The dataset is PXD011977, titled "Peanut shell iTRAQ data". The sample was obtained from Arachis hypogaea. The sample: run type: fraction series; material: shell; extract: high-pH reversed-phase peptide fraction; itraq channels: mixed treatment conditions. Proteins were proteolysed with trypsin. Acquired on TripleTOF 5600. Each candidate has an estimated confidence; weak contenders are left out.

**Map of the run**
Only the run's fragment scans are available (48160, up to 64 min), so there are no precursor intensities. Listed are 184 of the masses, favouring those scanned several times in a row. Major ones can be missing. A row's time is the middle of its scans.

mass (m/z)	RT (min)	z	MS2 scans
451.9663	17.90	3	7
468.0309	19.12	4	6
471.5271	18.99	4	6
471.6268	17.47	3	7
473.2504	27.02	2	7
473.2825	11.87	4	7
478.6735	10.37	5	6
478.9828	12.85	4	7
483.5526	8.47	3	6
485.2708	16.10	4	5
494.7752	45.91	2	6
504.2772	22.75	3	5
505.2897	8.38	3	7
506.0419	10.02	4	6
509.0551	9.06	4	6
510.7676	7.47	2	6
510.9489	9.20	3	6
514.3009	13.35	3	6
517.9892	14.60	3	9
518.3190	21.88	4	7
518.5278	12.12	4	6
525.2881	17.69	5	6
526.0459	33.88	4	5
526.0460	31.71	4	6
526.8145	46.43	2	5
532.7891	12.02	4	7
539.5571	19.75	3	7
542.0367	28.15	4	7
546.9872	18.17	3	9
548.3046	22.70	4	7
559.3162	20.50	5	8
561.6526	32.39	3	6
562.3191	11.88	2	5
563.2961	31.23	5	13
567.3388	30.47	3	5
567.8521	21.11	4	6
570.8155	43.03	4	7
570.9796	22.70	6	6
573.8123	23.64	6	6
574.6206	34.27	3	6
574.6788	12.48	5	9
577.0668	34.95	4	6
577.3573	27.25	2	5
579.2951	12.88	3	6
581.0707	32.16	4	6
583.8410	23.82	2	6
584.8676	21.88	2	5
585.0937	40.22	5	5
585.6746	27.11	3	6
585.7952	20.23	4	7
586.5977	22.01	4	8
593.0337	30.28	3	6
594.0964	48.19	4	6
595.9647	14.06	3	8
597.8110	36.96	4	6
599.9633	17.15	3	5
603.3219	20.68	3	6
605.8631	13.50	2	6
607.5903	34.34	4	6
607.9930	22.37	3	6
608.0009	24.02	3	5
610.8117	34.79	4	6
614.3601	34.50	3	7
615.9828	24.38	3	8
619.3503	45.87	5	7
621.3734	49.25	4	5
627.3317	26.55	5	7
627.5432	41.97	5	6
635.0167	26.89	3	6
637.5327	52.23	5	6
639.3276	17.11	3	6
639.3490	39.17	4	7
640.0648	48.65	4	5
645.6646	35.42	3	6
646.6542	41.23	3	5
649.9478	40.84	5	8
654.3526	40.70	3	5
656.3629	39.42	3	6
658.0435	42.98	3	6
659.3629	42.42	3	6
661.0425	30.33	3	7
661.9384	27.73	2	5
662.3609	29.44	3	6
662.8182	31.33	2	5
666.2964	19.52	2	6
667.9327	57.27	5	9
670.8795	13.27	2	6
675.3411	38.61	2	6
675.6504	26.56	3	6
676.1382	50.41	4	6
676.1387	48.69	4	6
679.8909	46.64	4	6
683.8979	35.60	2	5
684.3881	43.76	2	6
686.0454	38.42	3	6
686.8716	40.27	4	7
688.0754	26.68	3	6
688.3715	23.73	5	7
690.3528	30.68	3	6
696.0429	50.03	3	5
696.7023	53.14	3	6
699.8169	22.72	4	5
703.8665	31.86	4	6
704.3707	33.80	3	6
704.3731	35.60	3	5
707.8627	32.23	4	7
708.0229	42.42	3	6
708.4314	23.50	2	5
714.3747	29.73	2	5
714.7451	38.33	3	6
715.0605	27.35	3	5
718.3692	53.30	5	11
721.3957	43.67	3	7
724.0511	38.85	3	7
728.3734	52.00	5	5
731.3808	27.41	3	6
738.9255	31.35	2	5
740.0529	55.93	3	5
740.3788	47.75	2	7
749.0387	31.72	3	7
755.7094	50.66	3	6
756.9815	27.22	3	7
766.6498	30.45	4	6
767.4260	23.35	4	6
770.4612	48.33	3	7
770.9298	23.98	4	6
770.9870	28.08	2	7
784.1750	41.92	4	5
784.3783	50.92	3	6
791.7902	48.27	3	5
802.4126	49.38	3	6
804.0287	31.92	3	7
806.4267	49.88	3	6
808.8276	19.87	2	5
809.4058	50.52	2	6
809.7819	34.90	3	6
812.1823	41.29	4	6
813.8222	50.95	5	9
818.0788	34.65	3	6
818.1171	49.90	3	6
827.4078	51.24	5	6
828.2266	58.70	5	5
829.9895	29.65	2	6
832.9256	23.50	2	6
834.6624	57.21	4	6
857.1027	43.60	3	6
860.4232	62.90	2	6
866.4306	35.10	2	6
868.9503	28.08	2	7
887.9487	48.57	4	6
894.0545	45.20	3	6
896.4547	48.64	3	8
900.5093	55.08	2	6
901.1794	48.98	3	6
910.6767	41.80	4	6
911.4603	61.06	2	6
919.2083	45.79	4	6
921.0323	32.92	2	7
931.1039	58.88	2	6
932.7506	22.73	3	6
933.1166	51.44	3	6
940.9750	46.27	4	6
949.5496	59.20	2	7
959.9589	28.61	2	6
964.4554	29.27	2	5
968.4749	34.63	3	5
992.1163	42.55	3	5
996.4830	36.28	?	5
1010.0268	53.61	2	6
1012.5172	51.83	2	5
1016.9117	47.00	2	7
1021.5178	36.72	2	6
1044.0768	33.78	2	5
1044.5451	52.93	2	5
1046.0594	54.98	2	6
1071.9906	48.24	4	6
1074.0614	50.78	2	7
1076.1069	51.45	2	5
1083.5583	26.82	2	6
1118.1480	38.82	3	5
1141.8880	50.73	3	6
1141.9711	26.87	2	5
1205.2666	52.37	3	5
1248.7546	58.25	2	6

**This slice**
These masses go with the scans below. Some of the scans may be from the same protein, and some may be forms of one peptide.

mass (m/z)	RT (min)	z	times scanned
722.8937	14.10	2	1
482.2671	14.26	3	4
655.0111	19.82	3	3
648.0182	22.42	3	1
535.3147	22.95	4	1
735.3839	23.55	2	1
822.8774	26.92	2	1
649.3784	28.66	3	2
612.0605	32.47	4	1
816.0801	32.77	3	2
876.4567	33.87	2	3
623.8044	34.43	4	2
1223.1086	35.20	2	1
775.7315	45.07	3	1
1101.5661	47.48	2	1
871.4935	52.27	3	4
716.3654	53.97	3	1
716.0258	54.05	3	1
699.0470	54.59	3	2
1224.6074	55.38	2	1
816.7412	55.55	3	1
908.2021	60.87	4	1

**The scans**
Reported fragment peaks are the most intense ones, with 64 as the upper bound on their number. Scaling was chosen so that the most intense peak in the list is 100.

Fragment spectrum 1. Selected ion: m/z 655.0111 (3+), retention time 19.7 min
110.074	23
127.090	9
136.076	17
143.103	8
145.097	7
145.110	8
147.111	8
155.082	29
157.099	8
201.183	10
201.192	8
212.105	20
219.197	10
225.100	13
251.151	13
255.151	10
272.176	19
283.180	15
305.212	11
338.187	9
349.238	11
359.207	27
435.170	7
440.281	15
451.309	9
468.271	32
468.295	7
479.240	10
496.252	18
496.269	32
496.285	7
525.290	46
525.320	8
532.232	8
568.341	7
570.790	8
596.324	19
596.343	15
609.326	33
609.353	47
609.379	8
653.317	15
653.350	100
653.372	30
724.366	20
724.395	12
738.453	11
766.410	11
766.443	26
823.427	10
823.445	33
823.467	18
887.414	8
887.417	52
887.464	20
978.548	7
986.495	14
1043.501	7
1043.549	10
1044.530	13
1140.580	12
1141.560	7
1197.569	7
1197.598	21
Peptide matches: {"(itraq8)-YGAGIGPGVYDIHSPR": "98%"}
Peak labels:
272.176 y(2)
359.207 y(3)
496.269 y(4)
609.353 y(5)
724.366 y(6)
986.495 y(8)
1140.580 y(10)
570.790 y(10)^2
1197.598 y(11)
468.271 b(1)
525.290 b(2)
596.343 b(3)
653.350 b(4)
766.443 b(5)
823.467 b(6)
479.240 y(4)-NH3
440.281 a(1)
568.341 a(3)
155.082 internal GP
212.105 internal GPG
225.100 internal HS
251.151 internal IH
110.074 Imm-H
136.076 Imm-Y
305.212 intact tag

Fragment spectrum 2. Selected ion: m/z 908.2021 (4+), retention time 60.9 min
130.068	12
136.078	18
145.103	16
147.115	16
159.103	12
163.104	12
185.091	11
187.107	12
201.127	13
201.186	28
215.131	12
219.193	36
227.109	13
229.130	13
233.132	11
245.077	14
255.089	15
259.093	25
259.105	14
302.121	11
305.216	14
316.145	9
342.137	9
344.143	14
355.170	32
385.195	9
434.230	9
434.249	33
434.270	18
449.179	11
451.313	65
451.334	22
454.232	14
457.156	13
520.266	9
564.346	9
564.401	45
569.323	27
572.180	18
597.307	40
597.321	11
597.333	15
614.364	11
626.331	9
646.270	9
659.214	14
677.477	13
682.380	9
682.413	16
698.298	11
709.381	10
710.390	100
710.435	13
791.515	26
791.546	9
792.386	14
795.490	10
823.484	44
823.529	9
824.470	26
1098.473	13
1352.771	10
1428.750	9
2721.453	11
Peptide matches: {"(itraq8)-EYLIPDEDDSPEQVEDVWDFLNLIK(itraq8)": "90%"}
Peak labels:
451.313 y(1)
564.401 y(2)
677.477 y(3)
791.515 y(4)
1352.771 y(8)
434.249 b(1)
597.321 b(2)
710.390 b(3)
823.484 b(4)
569.323 a(2)
682.413 a(3)
344.143 internal VED
449.179 internal WDF
572.180 internal PDEDD
136.078 Imm-Y

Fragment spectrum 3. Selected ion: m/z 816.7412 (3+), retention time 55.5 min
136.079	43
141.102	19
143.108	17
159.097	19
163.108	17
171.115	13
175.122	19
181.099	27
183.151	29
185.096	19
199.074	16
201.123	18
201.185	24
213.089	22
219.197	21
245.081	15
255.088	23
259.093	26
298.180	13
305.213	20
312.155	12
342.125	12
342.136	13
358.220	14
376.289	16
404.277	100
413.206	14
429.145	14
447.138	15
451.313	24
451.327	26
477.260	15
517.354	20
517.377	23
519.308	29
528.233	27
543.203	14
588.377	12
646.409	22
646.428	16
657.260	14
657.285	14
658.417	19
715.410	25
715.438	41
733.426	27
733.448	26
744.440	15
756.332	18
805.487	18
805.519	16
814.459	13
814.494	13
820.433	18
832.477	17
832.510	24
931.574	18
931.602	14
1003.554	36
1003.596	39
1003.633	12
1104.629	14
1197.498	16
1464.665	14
Peptide matches: {"(itraq8)-DDPAVPDESNTPTFASVILR": "90%"}
Peak labels:
175.122 y(1)
658.417 y(6)
805.487 y(7)
1003.596 y(9)
1104.629 y(10)

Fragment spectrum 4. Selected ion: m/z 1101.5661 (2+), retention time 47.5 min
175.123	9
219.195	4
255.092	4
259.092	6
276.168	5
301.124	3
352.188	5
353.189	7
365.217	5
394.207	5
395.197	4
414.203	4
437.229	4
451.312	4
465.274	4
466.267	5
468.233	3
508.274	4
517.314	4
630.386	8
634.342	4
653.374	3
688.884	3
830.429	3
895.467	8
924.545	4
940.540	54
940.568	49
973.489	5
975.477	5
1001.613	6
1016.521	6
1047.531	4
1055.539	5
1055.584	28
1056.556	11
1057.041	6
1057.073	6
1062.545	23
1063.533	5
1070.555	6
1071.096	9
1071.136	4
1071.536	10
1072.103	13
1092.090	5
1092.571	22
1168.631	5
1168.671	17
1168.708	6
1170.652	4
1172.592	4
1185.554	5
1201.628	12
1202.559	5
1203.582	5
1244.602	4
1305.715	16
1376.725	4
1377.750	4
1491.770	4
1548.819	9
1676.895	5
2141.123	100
Peptide matches: no peptide assigned

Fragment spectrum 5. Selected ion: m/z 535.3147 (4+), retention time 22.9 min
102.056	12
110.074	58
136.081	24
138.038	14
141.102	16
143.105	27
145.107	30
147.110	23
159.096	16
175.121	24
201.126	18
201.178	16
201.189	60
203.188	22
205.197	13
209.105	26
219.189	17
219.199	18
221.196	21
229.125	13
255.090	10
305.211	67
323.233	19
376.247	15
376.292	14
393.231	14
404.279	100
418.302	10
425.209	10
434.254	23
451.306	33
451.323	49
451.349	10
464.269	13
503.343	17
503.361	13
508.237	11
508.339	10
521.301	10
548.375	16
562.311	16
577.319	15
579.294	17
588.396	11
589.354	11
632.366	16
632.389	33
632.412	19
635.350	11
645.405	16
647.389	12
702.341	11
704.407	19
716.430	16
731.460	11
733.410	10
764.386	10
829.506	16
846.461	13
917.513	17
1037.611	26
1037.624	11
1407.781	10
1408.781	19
Peptide matches: {"(itraq8)-VVEVN(deam)ALAHALAGHK(itraq8)": "90%"}
Peak labels:
451.323 y(1)
645.405 y(3)
716.430 y(4)
829.506 y(5)
1037.611 y(7)
1407.781 y(11)
704.407 y(11)^2
404.279 b(1)
503.343 b(2)
632.389 b(3)
731.460 b(4)
917.513 b(6)
376.292 a(1)
110.074 Imm-H
305.211 intact tag

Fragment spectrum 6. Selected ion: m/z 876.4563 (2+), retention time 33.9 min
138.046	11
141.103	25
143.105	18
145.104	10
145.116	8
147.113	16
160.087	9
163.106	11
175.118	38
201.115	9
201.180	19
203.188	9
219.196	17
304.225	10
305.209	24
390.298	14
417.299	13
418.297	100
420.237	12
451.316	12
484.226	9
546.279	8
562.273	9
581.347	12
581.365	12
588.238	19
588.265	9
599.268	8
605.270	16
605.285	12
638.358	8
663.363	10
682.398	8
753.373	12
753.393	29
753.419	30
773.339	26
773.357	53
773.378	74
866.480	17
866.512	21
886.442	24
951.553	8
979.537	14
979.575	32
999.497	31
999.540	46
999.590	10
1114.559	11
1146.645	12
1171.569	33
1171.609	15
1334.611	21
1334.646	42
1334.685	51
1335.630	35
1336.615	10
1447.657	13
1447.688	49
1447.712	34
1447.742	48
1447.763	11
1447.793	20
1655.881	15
Peptide matches: {"(itraq8)-IYGDIIPAPMSDR": "99%"}
Peak labels:
175.118 y(1)
605.270 y(5)
773.357 y(7)
886.442 y(8)
999.540 y(9)
1114.559 y(10)
1171.569 y(11)
1334.646 y(12)
418.297 b(1)
581.365 b(2)
753.419 b(4)
866.480 b(5)
979.575 b(6)
588.238 y(5)-NH3
390.298 a(1)
484.226 internal PAPMS

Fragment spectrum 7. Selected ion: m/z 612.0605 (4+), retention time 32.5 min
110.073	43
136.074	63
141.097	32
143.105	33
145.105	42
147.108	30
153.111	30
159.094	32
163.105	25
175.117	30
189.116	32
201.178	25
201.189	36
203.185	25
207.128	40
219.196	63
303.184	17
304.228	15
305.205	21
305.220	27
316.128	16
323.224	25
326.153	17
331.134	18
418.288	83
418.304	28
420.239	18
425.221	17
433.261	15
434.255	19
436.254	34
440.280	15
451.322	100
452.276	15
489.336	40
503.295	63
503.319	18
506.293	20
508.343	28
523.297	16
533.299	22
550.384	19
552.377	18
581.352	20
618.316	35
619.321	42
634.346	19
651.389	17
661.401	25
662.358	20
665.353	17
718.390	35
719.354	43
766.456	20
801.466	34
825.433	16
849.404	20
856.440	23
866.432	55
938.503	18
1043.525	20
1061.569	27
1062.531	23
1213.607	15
Peptide matches: {"(itraq8)-IANDTNAGLGSYVFTNSIQR": "90%"}
Peak labels:
175.117 y(1)
503.295 y(4)
418.304 b(1)
489.336 b(2)
718.390 b(4)
1061.569 b(8)
1043.525 b(8)-H2O
136.074 Imm-Y

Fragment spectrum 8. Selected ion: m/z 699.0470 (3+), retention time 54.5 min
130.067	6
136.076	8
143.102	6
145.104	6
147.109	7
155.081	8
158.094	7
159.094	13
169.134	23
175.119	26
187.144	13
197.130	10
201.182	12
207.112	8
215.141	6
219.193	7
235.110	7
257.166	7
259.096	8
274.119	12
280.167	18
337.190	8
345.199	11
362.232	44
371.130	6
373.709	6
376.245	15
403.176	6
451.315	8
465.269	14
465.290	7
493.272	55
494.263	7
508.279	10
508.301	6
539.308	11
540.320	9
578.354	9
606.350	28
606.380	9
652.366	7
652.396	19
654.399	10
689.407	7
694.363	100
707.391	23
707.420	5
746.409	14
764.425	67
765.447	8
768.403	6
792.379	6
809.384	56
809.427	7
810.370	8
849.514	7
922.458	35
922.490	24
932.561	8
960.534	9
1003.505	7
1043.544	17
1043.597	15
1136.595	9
Peptide matches: {"(itraq8)-GMLTGPVTILNWSFVR": "99%"}
Peak labels:
175.119 y(1)
508.279 y(4)
694.363 y(5)
362.232 b(1)
493.272 b(2)
606.350 b(3)
707.420 b(4)
764.425 b(5)
960.534 b(7)
158.094 y(1)-NH3
257.166 y(2)-NH3
689.407 b(4)-H2O
746.409 b(5)-H2O
1043.597 b(8)-H2O
465.269 a(2)
578.354 a(3)
155.081 internal GP
169.134 internal PV-CO
197.130 internal PV
274.119 internal WS
159.094 Imm-W

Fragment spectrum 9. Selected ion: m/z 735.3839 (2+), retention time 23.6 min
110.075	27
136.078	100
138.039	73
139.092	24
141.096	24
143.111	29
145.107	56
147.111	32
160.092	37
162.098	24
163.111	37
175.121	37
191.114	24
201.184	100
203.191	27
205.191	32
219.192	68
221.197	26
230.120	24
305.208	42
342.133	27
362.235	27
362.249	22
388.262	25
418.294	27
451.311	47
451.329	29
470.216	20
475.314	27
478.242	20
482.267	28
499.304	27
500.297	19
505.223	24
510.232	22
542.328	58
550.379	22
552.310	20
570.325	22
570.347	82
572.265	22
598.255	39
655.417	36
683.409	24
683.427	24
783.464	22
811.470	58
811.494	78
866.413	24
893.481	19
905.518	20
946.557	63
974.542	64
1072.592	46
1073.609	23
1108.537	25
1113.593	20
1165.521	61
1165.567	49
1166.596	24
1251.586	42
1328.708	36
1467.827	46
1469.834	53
Peptide matches: {"(itraq8)-GLEMGIGTMTR": "90%"}
Peak labels:
175.121 y(1)
866.413 y(8)
1108.537 y(10)
362.235 b(1)
475.314 b(2)
905.518 b(6)

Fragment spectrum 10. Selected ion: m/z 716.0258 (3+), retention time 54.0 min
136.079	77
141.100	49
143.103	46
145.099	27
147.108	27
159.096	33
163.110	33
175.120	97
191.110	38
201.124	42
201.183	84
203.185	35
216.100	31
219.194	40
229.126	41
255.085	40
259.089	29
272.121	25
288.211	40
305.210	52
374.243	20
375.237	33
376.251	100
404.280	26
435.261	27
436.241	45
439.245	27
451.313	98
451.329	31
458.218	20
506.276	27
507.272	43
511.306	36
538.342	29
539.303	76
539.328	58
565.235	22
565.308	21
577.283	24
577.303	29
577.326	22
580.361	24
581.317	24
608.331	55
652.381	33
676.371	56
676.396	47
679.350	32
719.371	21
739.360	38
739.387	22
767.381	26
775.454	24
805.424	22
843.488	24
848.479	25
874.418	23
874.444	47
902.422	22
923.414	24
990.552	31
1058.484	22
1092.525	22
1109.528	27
Peptide matches: {"(itraq8)-MATMFNGVTNVVAMSLR": "90%"}
Peak labels:
175.120 y(1)
375.237 y(3)
506.276 y(4)
577.303 y(5)
676.371 y(6)
775.454 y(7)
990.552 y(9)
608.331 b(3)
739.387 b(4)
436.241 y(8)-H2O^2
565.308 y(11)-NH3^2

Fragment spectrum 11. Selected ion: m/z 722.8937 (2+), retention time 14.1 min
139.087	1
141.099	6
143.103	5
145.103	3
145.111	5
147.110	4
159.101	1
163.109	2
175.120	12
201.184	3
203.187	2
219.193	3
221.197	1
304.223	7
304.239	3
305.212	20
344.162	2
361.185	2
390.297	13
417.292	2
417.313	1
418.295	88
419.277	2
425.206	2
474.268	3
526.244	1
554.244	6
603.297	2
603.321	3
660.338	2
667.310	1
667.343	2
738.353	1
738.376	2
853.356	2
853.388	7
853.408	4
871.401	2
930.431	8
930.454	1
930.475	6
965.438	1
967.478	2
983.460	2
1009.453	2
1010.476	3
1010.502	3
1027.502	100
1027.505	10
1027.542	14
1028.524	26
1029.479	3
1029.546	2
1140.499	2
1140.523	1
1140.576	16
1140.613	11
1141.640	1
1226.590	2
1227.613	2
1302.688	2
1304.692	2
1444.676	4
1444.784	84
Peptide matches: {"(itraq8)-IPPTEEIADR": "99%"}
Peak labels:
175.120 y(1)
361.185 y(3)
474.268 y(4)
603.321 y(5)
930.454 y(8)
1027.505 y(9)
418.295 b(1)
344.162 y(3)-NH3
1010.476 y(9)-NH3
390.297 a(1)
425.206 internal PPTE
554.244 internal PPTEE
305.212 intact tag

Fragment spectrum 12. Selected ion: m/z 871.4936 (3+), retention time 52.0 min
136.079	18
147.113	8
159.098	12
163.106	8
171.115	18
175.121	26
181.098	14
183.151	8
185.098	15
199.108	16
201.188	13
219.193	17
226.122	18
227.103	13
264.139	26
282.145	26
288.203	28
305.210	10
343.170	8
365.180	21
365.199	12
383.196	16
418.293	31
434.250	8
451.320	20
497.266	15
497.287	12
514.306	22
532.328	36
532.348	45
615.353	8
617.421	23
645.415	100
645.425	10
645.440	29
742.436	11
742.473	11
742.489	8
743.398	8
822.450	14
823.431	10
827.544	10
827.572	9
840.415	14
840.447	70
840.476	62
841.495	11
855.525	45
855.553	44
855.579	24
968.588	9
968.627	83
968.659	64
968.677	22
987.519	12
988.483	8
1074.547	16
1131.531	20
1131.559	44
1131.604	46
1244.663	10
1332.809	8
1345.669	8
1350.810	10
Peptide matches: {"(itraq8)-LNLPILPTTTIGSFPQTPELR": "99%"}
Peak labels:
175.121 y(1)
288.203 y(2)
514.306 y(4)
615.353 y(5)
743.398 y(6)
840.447 y(7)
987.519 y(8)
1074.547 y(9)
1131.559 y(10)
1244.663 y(11)
418.293 b(1)
532.348 b(2)
645.425 b(3)
742.473 b(4)
855.553 b(5)
968.659 b(6)
497.266 y(4)-NH3
822.450 y(7)-H2O
823.431 y(7)-NH3
1350.810 b(10)-H2O
617.421 a(3)
305.210 intact tag

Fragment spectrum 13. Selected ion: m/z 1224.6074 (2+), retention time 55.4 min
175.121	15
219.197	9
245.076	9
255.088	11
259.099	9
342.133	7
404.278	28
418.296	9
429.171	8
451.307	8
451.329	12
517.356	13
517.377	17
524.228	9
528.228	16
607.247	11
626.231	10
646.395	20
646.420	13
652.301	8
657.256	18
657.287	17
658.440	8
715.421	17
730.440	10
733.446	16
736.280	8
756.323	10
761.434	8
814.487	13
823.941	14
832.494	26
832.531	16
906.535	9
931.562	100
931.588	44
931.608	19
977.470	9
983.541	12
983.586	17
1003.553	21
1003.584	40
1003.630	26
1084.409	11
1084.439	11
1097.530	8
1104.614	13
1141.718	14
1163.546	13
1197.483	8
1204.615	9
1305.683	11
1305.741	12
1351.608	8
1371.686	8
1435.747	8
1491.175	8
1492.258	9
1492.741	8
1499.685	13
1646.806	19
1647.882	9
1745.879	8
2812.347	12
The same neutral mass as scan 3, at another charge and at about the same time. Recurring here: scan 3's y(1), y(9) and y(10).
Peptide matches: {"(itraq8)-DDPAVPDESNTPTFASVILR": "90%"}
Peak labels:
175.121 y(1)
906.535 y(8)
1003.584 y(9)
1104.614 y(10)
1305.741 y(12)
1646.806 y(15)
1745.879 y(16)

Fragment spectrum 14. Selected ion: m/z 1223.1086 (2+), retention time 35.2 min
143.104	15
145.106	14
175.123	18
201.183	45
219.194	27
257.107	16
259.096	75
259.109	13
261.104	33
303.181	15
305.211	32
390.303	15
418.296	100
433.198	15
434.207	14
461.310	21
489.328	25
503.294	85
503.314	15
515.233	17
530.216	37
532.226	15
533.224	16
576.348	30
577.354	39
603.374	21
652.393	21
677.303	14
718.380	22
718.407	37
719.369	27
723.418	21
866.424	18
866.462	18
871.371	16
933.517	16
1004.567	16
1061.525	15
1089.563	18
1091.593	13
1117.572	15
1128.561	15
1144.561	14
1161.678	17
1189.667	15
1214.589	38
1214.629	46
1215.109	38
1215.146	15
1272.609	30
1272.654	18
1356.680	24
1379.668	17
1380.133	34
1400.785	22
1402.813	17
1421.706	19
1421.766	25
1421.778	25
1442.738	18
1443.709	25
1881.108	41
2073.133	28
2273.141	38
Same neutral mass as scan 7, at another charge, but 3 min later. The peaks in common include scan 7's b(1), b(2) and y(4).
Peptide matches: {"(itraq8)-IANDTNAGLGSYVFTNSIQR": "90%"}
Peak labels:
303.181 y(2)
503.294 y(4)
718.380 y(6)
1214.629 y(10)
418.296 b(1)
489.328 b(2)
603.374 b(3)
718.407 b(4)
390.303 a(1)
305.211 intact tag

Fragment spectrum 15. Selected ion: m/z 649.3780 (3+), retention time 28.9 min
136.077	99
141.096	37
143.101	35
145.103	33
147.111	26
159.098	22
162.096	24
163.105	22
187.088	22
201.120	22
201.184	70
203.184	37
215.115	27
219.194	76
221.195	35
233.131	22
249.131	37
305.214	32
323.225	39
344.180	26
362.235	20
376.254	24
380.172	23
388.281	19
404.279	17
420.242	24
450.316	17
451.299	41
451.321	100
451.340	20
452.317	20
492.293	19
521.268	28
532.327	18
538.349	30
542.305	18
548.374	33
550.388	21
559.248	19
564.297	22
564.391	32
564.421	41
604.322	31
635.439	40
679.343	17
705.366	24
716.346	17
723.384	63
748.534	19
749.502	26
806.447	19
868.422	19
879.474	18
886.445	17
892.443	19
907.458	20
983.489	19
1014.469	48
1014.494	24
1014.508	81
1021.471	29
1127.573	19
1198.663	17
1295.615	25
Peptide matches: {"(itraq8)-SETTYQIALAIK(itraq8)": "99%"}
Peak labels:
451.321 y(1)
635.439 y(3)
748.534 y(4)
723.384 b(4)
886.445 b(5)
1014.508 b(6)
1127.573 b(7)
604.322 b(3)-H2O
705.366 b(4)-H2O
868.422 b(5)-H2O
136.077 Imm-Y
305.214 intact tag

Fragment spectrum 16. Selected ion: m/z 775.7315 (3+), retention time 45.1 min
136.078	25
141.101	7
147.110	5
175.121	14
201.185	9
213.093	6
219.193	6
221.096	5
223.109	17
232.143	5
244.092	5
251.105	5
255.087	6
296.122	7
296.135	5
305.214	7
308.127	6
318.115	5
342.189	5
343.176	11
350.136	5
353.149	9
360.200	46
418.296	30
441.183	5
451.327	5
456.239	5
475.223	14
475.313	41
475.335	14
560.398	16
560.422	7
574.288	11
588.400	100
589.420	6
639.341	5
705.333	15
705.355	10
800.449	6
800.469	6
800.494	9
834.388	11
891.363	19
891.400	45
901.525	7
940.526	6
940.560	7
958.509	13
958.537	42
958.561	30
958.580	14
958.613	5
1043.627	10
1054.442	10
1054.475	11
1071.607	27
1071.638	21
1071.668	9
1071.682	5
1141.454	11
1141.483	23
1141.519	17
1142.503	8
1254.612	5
Peptide matches: no peptide assigned

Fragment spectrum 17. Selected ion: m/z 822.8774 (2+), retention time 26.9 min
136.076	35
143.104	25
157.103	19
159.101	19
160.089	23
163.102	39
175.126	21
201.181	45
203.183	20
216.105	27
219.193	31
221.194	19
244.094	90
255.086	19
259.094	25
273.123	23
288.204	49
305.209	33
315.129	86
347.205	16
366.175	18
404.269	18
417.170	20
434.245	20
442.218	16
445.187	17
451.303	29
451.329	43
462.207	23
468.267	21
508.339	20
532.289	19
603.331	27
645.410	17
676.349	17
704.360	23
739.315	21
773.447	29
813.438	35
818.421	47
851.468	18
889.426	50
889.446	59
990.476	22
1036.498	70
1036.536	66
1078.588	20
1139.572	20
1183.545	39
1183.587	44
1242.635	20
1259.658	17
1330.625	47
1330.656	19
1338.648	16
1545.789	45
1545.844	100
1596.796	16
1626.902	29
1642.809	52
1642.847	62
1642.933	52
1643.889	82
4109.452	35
Peptide matches: {"NEAFFFANTAAQASR": "99%"}
Peak labels:
532.289 y(5)
603.331 y(6)
704.360 y(7)
818.421 y(8)
889.446 y(9)
1036.536 y(10)
1183.587 y(11)
1330.656 y(12)
244.094 b(2)
315.129 b(3)
462.207 b(4)
739.315 b(6)-NH3

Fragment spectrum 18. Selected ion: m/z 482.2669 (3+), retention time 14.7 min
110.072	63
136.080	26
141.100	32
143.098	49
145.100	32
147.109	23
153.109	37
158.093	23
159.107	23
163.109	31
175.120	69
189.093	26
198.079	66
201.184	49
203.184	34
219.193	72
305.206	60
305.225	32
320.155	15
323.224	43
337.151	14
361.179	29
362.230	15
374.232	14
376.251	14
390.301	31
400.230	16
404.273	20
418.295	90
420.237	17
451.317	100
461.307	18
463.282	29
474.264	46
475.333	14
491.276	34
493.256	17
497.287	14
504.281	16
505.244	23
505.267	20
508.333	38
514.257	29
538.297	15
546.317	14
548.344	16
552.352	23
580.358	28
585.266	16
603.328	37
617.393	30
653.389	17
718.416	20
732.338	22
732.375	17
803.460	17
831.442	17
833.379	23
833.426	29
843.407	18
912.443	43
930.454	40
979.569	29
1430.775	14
The same neutral mass as scan 11, at another charge. Shared peaks include scan 11's b(1), y(1), y(3), y(4) and y(8).
Peptide matches: {"(itraq8)-IPPTEEIADR": "99%"}
Peak labels:
175.120 y(1)
361.179 y(3)
474.264 y(4)
732.338 y(6)
930.454 y(8)
514.257 y(9)^2
418.295 b(1)
158.093 y(1)-NH3
912.443 y(8)-H2O
505.244 y(9)-H2O^2
390.301 a(1)

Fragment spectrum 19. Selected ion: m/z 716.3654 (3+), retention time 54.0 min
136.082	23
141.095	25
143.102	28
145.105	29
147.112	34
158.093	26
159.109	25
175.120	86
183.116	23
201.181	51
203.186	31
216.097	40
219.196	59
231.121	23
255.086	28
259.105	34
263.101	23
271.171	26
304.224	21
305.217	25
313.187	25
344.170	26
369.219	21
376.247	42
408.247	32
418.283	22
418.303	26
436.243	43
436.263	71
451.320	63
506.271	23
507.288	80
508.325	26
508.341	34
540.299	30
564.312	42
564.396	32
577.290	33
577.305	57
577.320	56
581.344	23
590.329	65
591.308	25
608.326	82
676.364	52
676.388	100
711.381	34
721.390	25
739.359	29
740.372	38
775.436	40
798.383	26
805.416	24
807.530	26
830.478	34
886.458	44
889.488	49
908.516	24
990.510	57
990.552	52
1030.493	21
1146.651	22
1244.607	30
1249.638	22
Compared with scan 10, this peptide measures about 1.02 Da heavier. Shared peaks include scan 10's b(3), y(1), y(4), y(7) and y(9).
Peptide matches: {"(itraq8)-MATMFN(deam)GVTNVVAMSLR": "60%", "(itraq8)-MATMFNGVTNVVAMSLR at M+1": "35%"}
Peak labels, assuming the first:
175.120 y(1)
506.271 y(4)
577.320 y(5)
676.388 y(6)
775.436 y(7)
889.488 y(8)
990.552 y(9)
1146.651 y(11)
436.263 b(1)
507.288 b(2)
608.326 b(3)
886.458 b(5)
158.093 y(1)-NH3
436.243 y(8)-H2O^2
1244.607 y(12)-NH3
590.329 b(3)-H2O
313.187 internal NVV
305.217 intact tag

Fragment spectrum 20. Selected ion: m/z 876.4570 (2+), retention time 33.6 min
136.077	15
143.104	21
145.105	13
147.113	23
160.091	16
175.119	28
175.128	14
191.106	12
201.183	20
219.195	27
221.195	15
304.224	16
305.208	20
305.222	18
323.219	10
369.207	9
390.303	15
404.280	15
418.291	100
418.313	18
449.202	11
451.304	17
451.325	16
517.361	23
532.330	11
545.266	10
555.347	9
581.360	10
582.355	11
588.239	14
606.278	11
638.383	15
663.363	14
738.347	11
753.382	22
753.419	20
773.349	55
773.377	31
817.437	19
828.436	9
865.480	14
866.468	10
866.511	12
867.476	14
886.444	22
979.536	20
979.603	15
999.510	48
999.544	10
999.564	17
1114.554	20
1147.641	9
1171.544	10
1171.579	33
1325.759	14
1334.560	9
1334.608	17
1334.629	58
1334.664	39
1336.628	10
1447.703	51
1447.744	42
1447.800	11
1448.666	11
Same precursor as scan 6 and at about the same time. Shared peaks include scan 6's b(4), y(1), y(7), y(8), y(9), y(10), y(11) and y(12).
Peptide matches: {"(itraq8)-IYGDIIPAPMSDR": "99%"}
Peak labels:
175.119 y(1)
773.349 y(7)
886.444 y(8)
999.544 y(9)
1114.554 y(10)
1171.579 y(11)
1334.629 y(12)
418.291 b(1)
581.360 b(2)
638.383 b(3)
753.419 b(4)
588.239 y(5)-NH3
390.303 a(1)
867.476 precursor-H2O^2
449.202 internal YGDI
136.077 Imm-Y

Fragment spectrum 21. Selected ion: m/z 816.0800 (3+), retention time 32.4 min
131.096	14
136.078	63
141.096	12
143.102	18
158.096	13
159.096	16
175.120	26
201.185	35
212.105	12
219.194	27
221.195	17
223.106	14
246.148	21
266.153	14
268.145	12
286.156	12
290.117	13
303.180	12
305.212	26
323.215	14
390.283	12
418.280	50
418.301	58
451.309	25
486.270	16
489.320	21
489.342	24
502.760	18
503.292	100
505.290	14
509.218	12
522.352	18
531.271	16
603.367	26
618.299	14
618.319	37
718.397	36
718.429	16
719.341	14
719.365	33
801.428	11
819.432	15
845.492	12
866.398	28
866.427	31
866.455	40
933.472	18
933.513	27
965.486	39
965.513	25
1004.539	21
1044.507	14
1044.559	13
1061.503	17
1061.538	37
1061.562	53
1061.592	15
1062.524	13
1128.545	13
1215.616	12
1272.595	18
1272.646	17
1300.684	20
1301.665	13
Against scan 7, this peptide measures about 1.01 Da heavier. Shared peaks include that scan's b(1), b(2), b(4), b(8), y(1) and y(4).
Peptide matches: {"(itraq8)-IANDTNAGLGSYVFTN(deam)SIQR": "99%"}
Peak labels:
175.120 y(1)
303.180 y(2)
503.292 y(4)
618.319 y(5)
719.365 y(6)
866.427 y(7)
965.513 y(8)
1215.616 y(10)
1272.646 y(11)
418.301 b(1)
489.342 b(2)
603.367 b(3)
718.397 b(4)
933.513 b(6)
1004.539 b(7)
1061.562 b(8)
158.096 y(1)-NH3
286.156 y(2)-NH3
486.270 y(4)-NH3
801.428 b(5)-H2O
1044.507 b(8)-NH3
1300.684 b(11)-H2O
1301.665 b(11)-NH3
136.078 Imm-Y

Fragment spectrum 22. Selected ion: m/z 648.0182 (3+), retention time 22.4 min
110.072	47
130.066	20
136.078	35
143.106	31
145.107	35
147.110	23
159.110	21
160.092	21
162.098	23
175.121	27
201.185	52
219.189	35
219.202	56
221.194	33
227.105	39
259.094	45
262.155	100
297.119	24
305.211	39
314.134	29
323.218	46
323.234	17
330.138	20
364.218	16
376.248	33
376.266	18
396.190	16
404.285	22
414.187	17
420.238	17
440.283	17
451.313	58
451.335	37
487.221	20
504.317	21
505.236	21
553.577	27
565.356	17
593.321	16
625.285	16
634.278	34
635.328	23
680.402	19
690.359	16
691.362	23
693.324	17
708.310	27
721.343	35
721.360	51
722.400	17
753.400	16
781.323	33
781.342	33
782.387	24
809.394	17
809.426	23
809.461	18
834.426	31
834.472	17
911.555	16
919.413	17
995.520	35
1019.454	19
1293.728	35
Peptide matches: {"(itraq8)-ATDEILSVEDNK(itraq8)": "90%"}
Peak labels:
451.313 y(1)
565.356 y(2)
809.426 y(4)
995.520 y(6)
376.248 b(1)
721.360 b(4)
305.211 intact tag

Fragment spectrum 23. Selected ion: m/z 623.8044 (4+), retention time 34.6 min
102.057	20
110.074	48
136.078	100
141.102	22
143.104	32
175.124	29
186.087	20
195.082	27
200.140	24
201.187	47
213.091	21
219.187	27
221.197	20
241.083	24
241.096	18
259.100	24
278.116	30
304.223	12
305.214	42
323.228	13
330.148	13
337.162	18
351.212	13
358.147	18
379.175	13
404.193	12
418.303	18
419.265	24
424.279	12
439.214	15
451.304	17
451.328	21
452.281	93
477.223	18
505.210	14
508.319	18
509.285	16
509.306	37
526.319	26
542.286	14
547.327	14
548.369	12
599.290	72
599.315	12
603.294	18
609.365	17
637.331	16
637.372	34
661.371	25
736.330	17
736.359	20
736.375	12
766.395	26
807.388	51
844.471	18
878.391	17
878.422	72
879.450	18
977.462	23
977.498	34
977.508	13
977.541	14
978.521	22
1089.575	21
Peptide matches: {"(itraq8)-FGQEEETYNIVAAHGYFGR": "99%"}
Peak labels:
599.290 y(5)
736.359 y(6)
807.388 y(7)
404.193 y(7)^2
878.422 y(8)
977.498 y(9)
452.281 b(1)
509.306 b(2)
637.372 b(3)
766.395 b(4)
424.279 a(1)
609.365 a(3)
337.162 internal AAHG
136.078 Imm-Y
305.214 intact tag

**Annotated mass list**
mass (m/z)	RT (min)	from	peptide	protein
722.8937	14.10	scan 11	(itraq8)-IPPTEEIADR	5-methyltetrahydropteroyltriglutamate--homocysteine S-methyltransferase (A0A444YR86)
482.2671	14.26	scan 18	(itraq8)-IPPTEEIADR	5-methyltetrahydropteroyltriglutamate--homocysteine S-methyltransferase (A0A444YR86)
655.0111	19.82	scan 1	(itraq8)-YGAGIGPGVYDIHSPR	5-methyltetrahydropteroyltriglutamate--homocysteine S-methyltransferase (A0A444YR86)
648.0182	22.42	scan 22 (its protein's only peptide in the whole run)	(itraq8)-ATDEILSVEDNK(itraq8)	Uncharacterized protein (A0A444ZVZ3) (rests on one peptide)
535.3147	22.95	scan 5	(itraq8)-VVEVN(deam)ALAHALAGHK(itraq8)	5-methyltetrahydropteroyltriglutamate--homocysteine S-methyltransferase (A0A444YR86)
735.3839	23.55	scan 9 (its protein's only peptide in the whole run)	(itraq8)-GLEMGIGTMTR	peptidylprolyl isomerase (A0A445ARD4) (rests on one peptide)
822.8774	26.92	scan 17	NEAFFFANTAAQASR	5-methyltetrahydropteroyltriglutamate--homocysteine S-methyltransferase (A0A444YR86)
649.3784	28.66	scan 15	(itraq8)-SETTYQIALAIK(itraq8)	5-methyltetrahydropteroyltriglutamate--homocysteine S-methyltransferase (A0A444YR86)
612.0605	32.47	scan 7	(itraq8)-IANDTNAGLGSYVFTNSIQR	Succinate-semialdehyde dehydrogenase (A0A445CEU3)
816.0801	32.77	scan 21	(itraq8)-IANDTNAGLGSYVFTN(deam)SIQR	Succinate-semialdehyde dehydrogenase (A0A445CEU3)
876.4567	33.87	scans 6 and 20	(itraq8)-IYGDIIPAPMSDR	Succinate-semialdehyde dehydrogenase (A0A445CEU3)
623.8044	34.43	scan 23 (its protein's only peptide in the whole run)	(itraq8)-FGQEEETYNIVAAHGYFGR	psbA (rests on one peptide)
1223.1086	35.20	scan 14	(itraq8)-IANDTNAGLGSYVFTNSIQR	Succinate-semialdehyde dehydrogenase (A0A445CEU3)
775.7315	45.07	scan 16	no label	-
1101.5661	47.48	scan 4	no label	-
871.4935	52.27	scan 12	(itraq8)-LNLPILPTTTIGSFPQTPELR	5-methyltetrahydropteroyltriglutamate--homocysteine S-methyltransferase (A0A444YR86)
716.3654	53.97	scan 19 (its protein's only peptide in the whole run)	(itraq8)-MATMFN(deam)GVTNVVAMSLR (uncertain)	Glycoside hydrolase family 5 domain-containing protein (A0A444XWL3) (rests on one peptide)
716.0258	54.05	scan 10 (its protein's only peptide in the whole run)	(itraq8)-MATMFNGVTNVVAMSLR	Glycoside hydrolase family 5 domain-containing protein (A0A444XWL3) (rests on one peptide)
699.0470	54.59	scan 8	(itraq8)-GMLTGPVTILNWSFVR	5-methyltetrahydropteroyltriglutamate--homocysteine S-methyltransferase (A0A444YR86)
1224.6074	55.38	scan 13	(itraq8)-DDPAVPDESNTPTFASVILR	Glucose-6-phosphate 1-dehydrogenase (A0A445AD74)
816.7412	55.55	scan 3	(itraq8)-DDPAVPDESNTPTFASVILR	Glucose-6-phosphate 1-dehydrogenase (A0A445AD74)
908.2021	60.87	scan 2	(itraq8)-EYLIPDEDDSPEQVEDVWDFLNLIK(itraq8)	Glucose-6-phosphate 1-dehydrogenase (A0A445AD74)

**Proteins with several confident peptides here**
- Scans 1, 5, 8, 11, 12, 15, 17 and 18: 7 peptides of 5-methyltetrahydropteroyltriglutamate--homocysteine S-methyltransferase (Ahy_B06g084100, A0A444YR86). These scans cover residues 396-425, 465-485, 594-609, 615-626 and 727-752 of its 801 residues.
- Scans 2, 3 and 13: 2 peptides of Glucose-6-phosphate 1-dehydrogenase (Ahy_B02g057888, A0A445AD74). These scans cover residues 71-95 and 310-329 of its 509 residues.
- Scans 6, 7, 14, 20 and 21: 2 peptides of Succinate-semialdehyde dehydrogenase (Ahy_A07g035935, A0A445CEU3). These scans cover residues 179-191 and 459-478 of its 539 residues.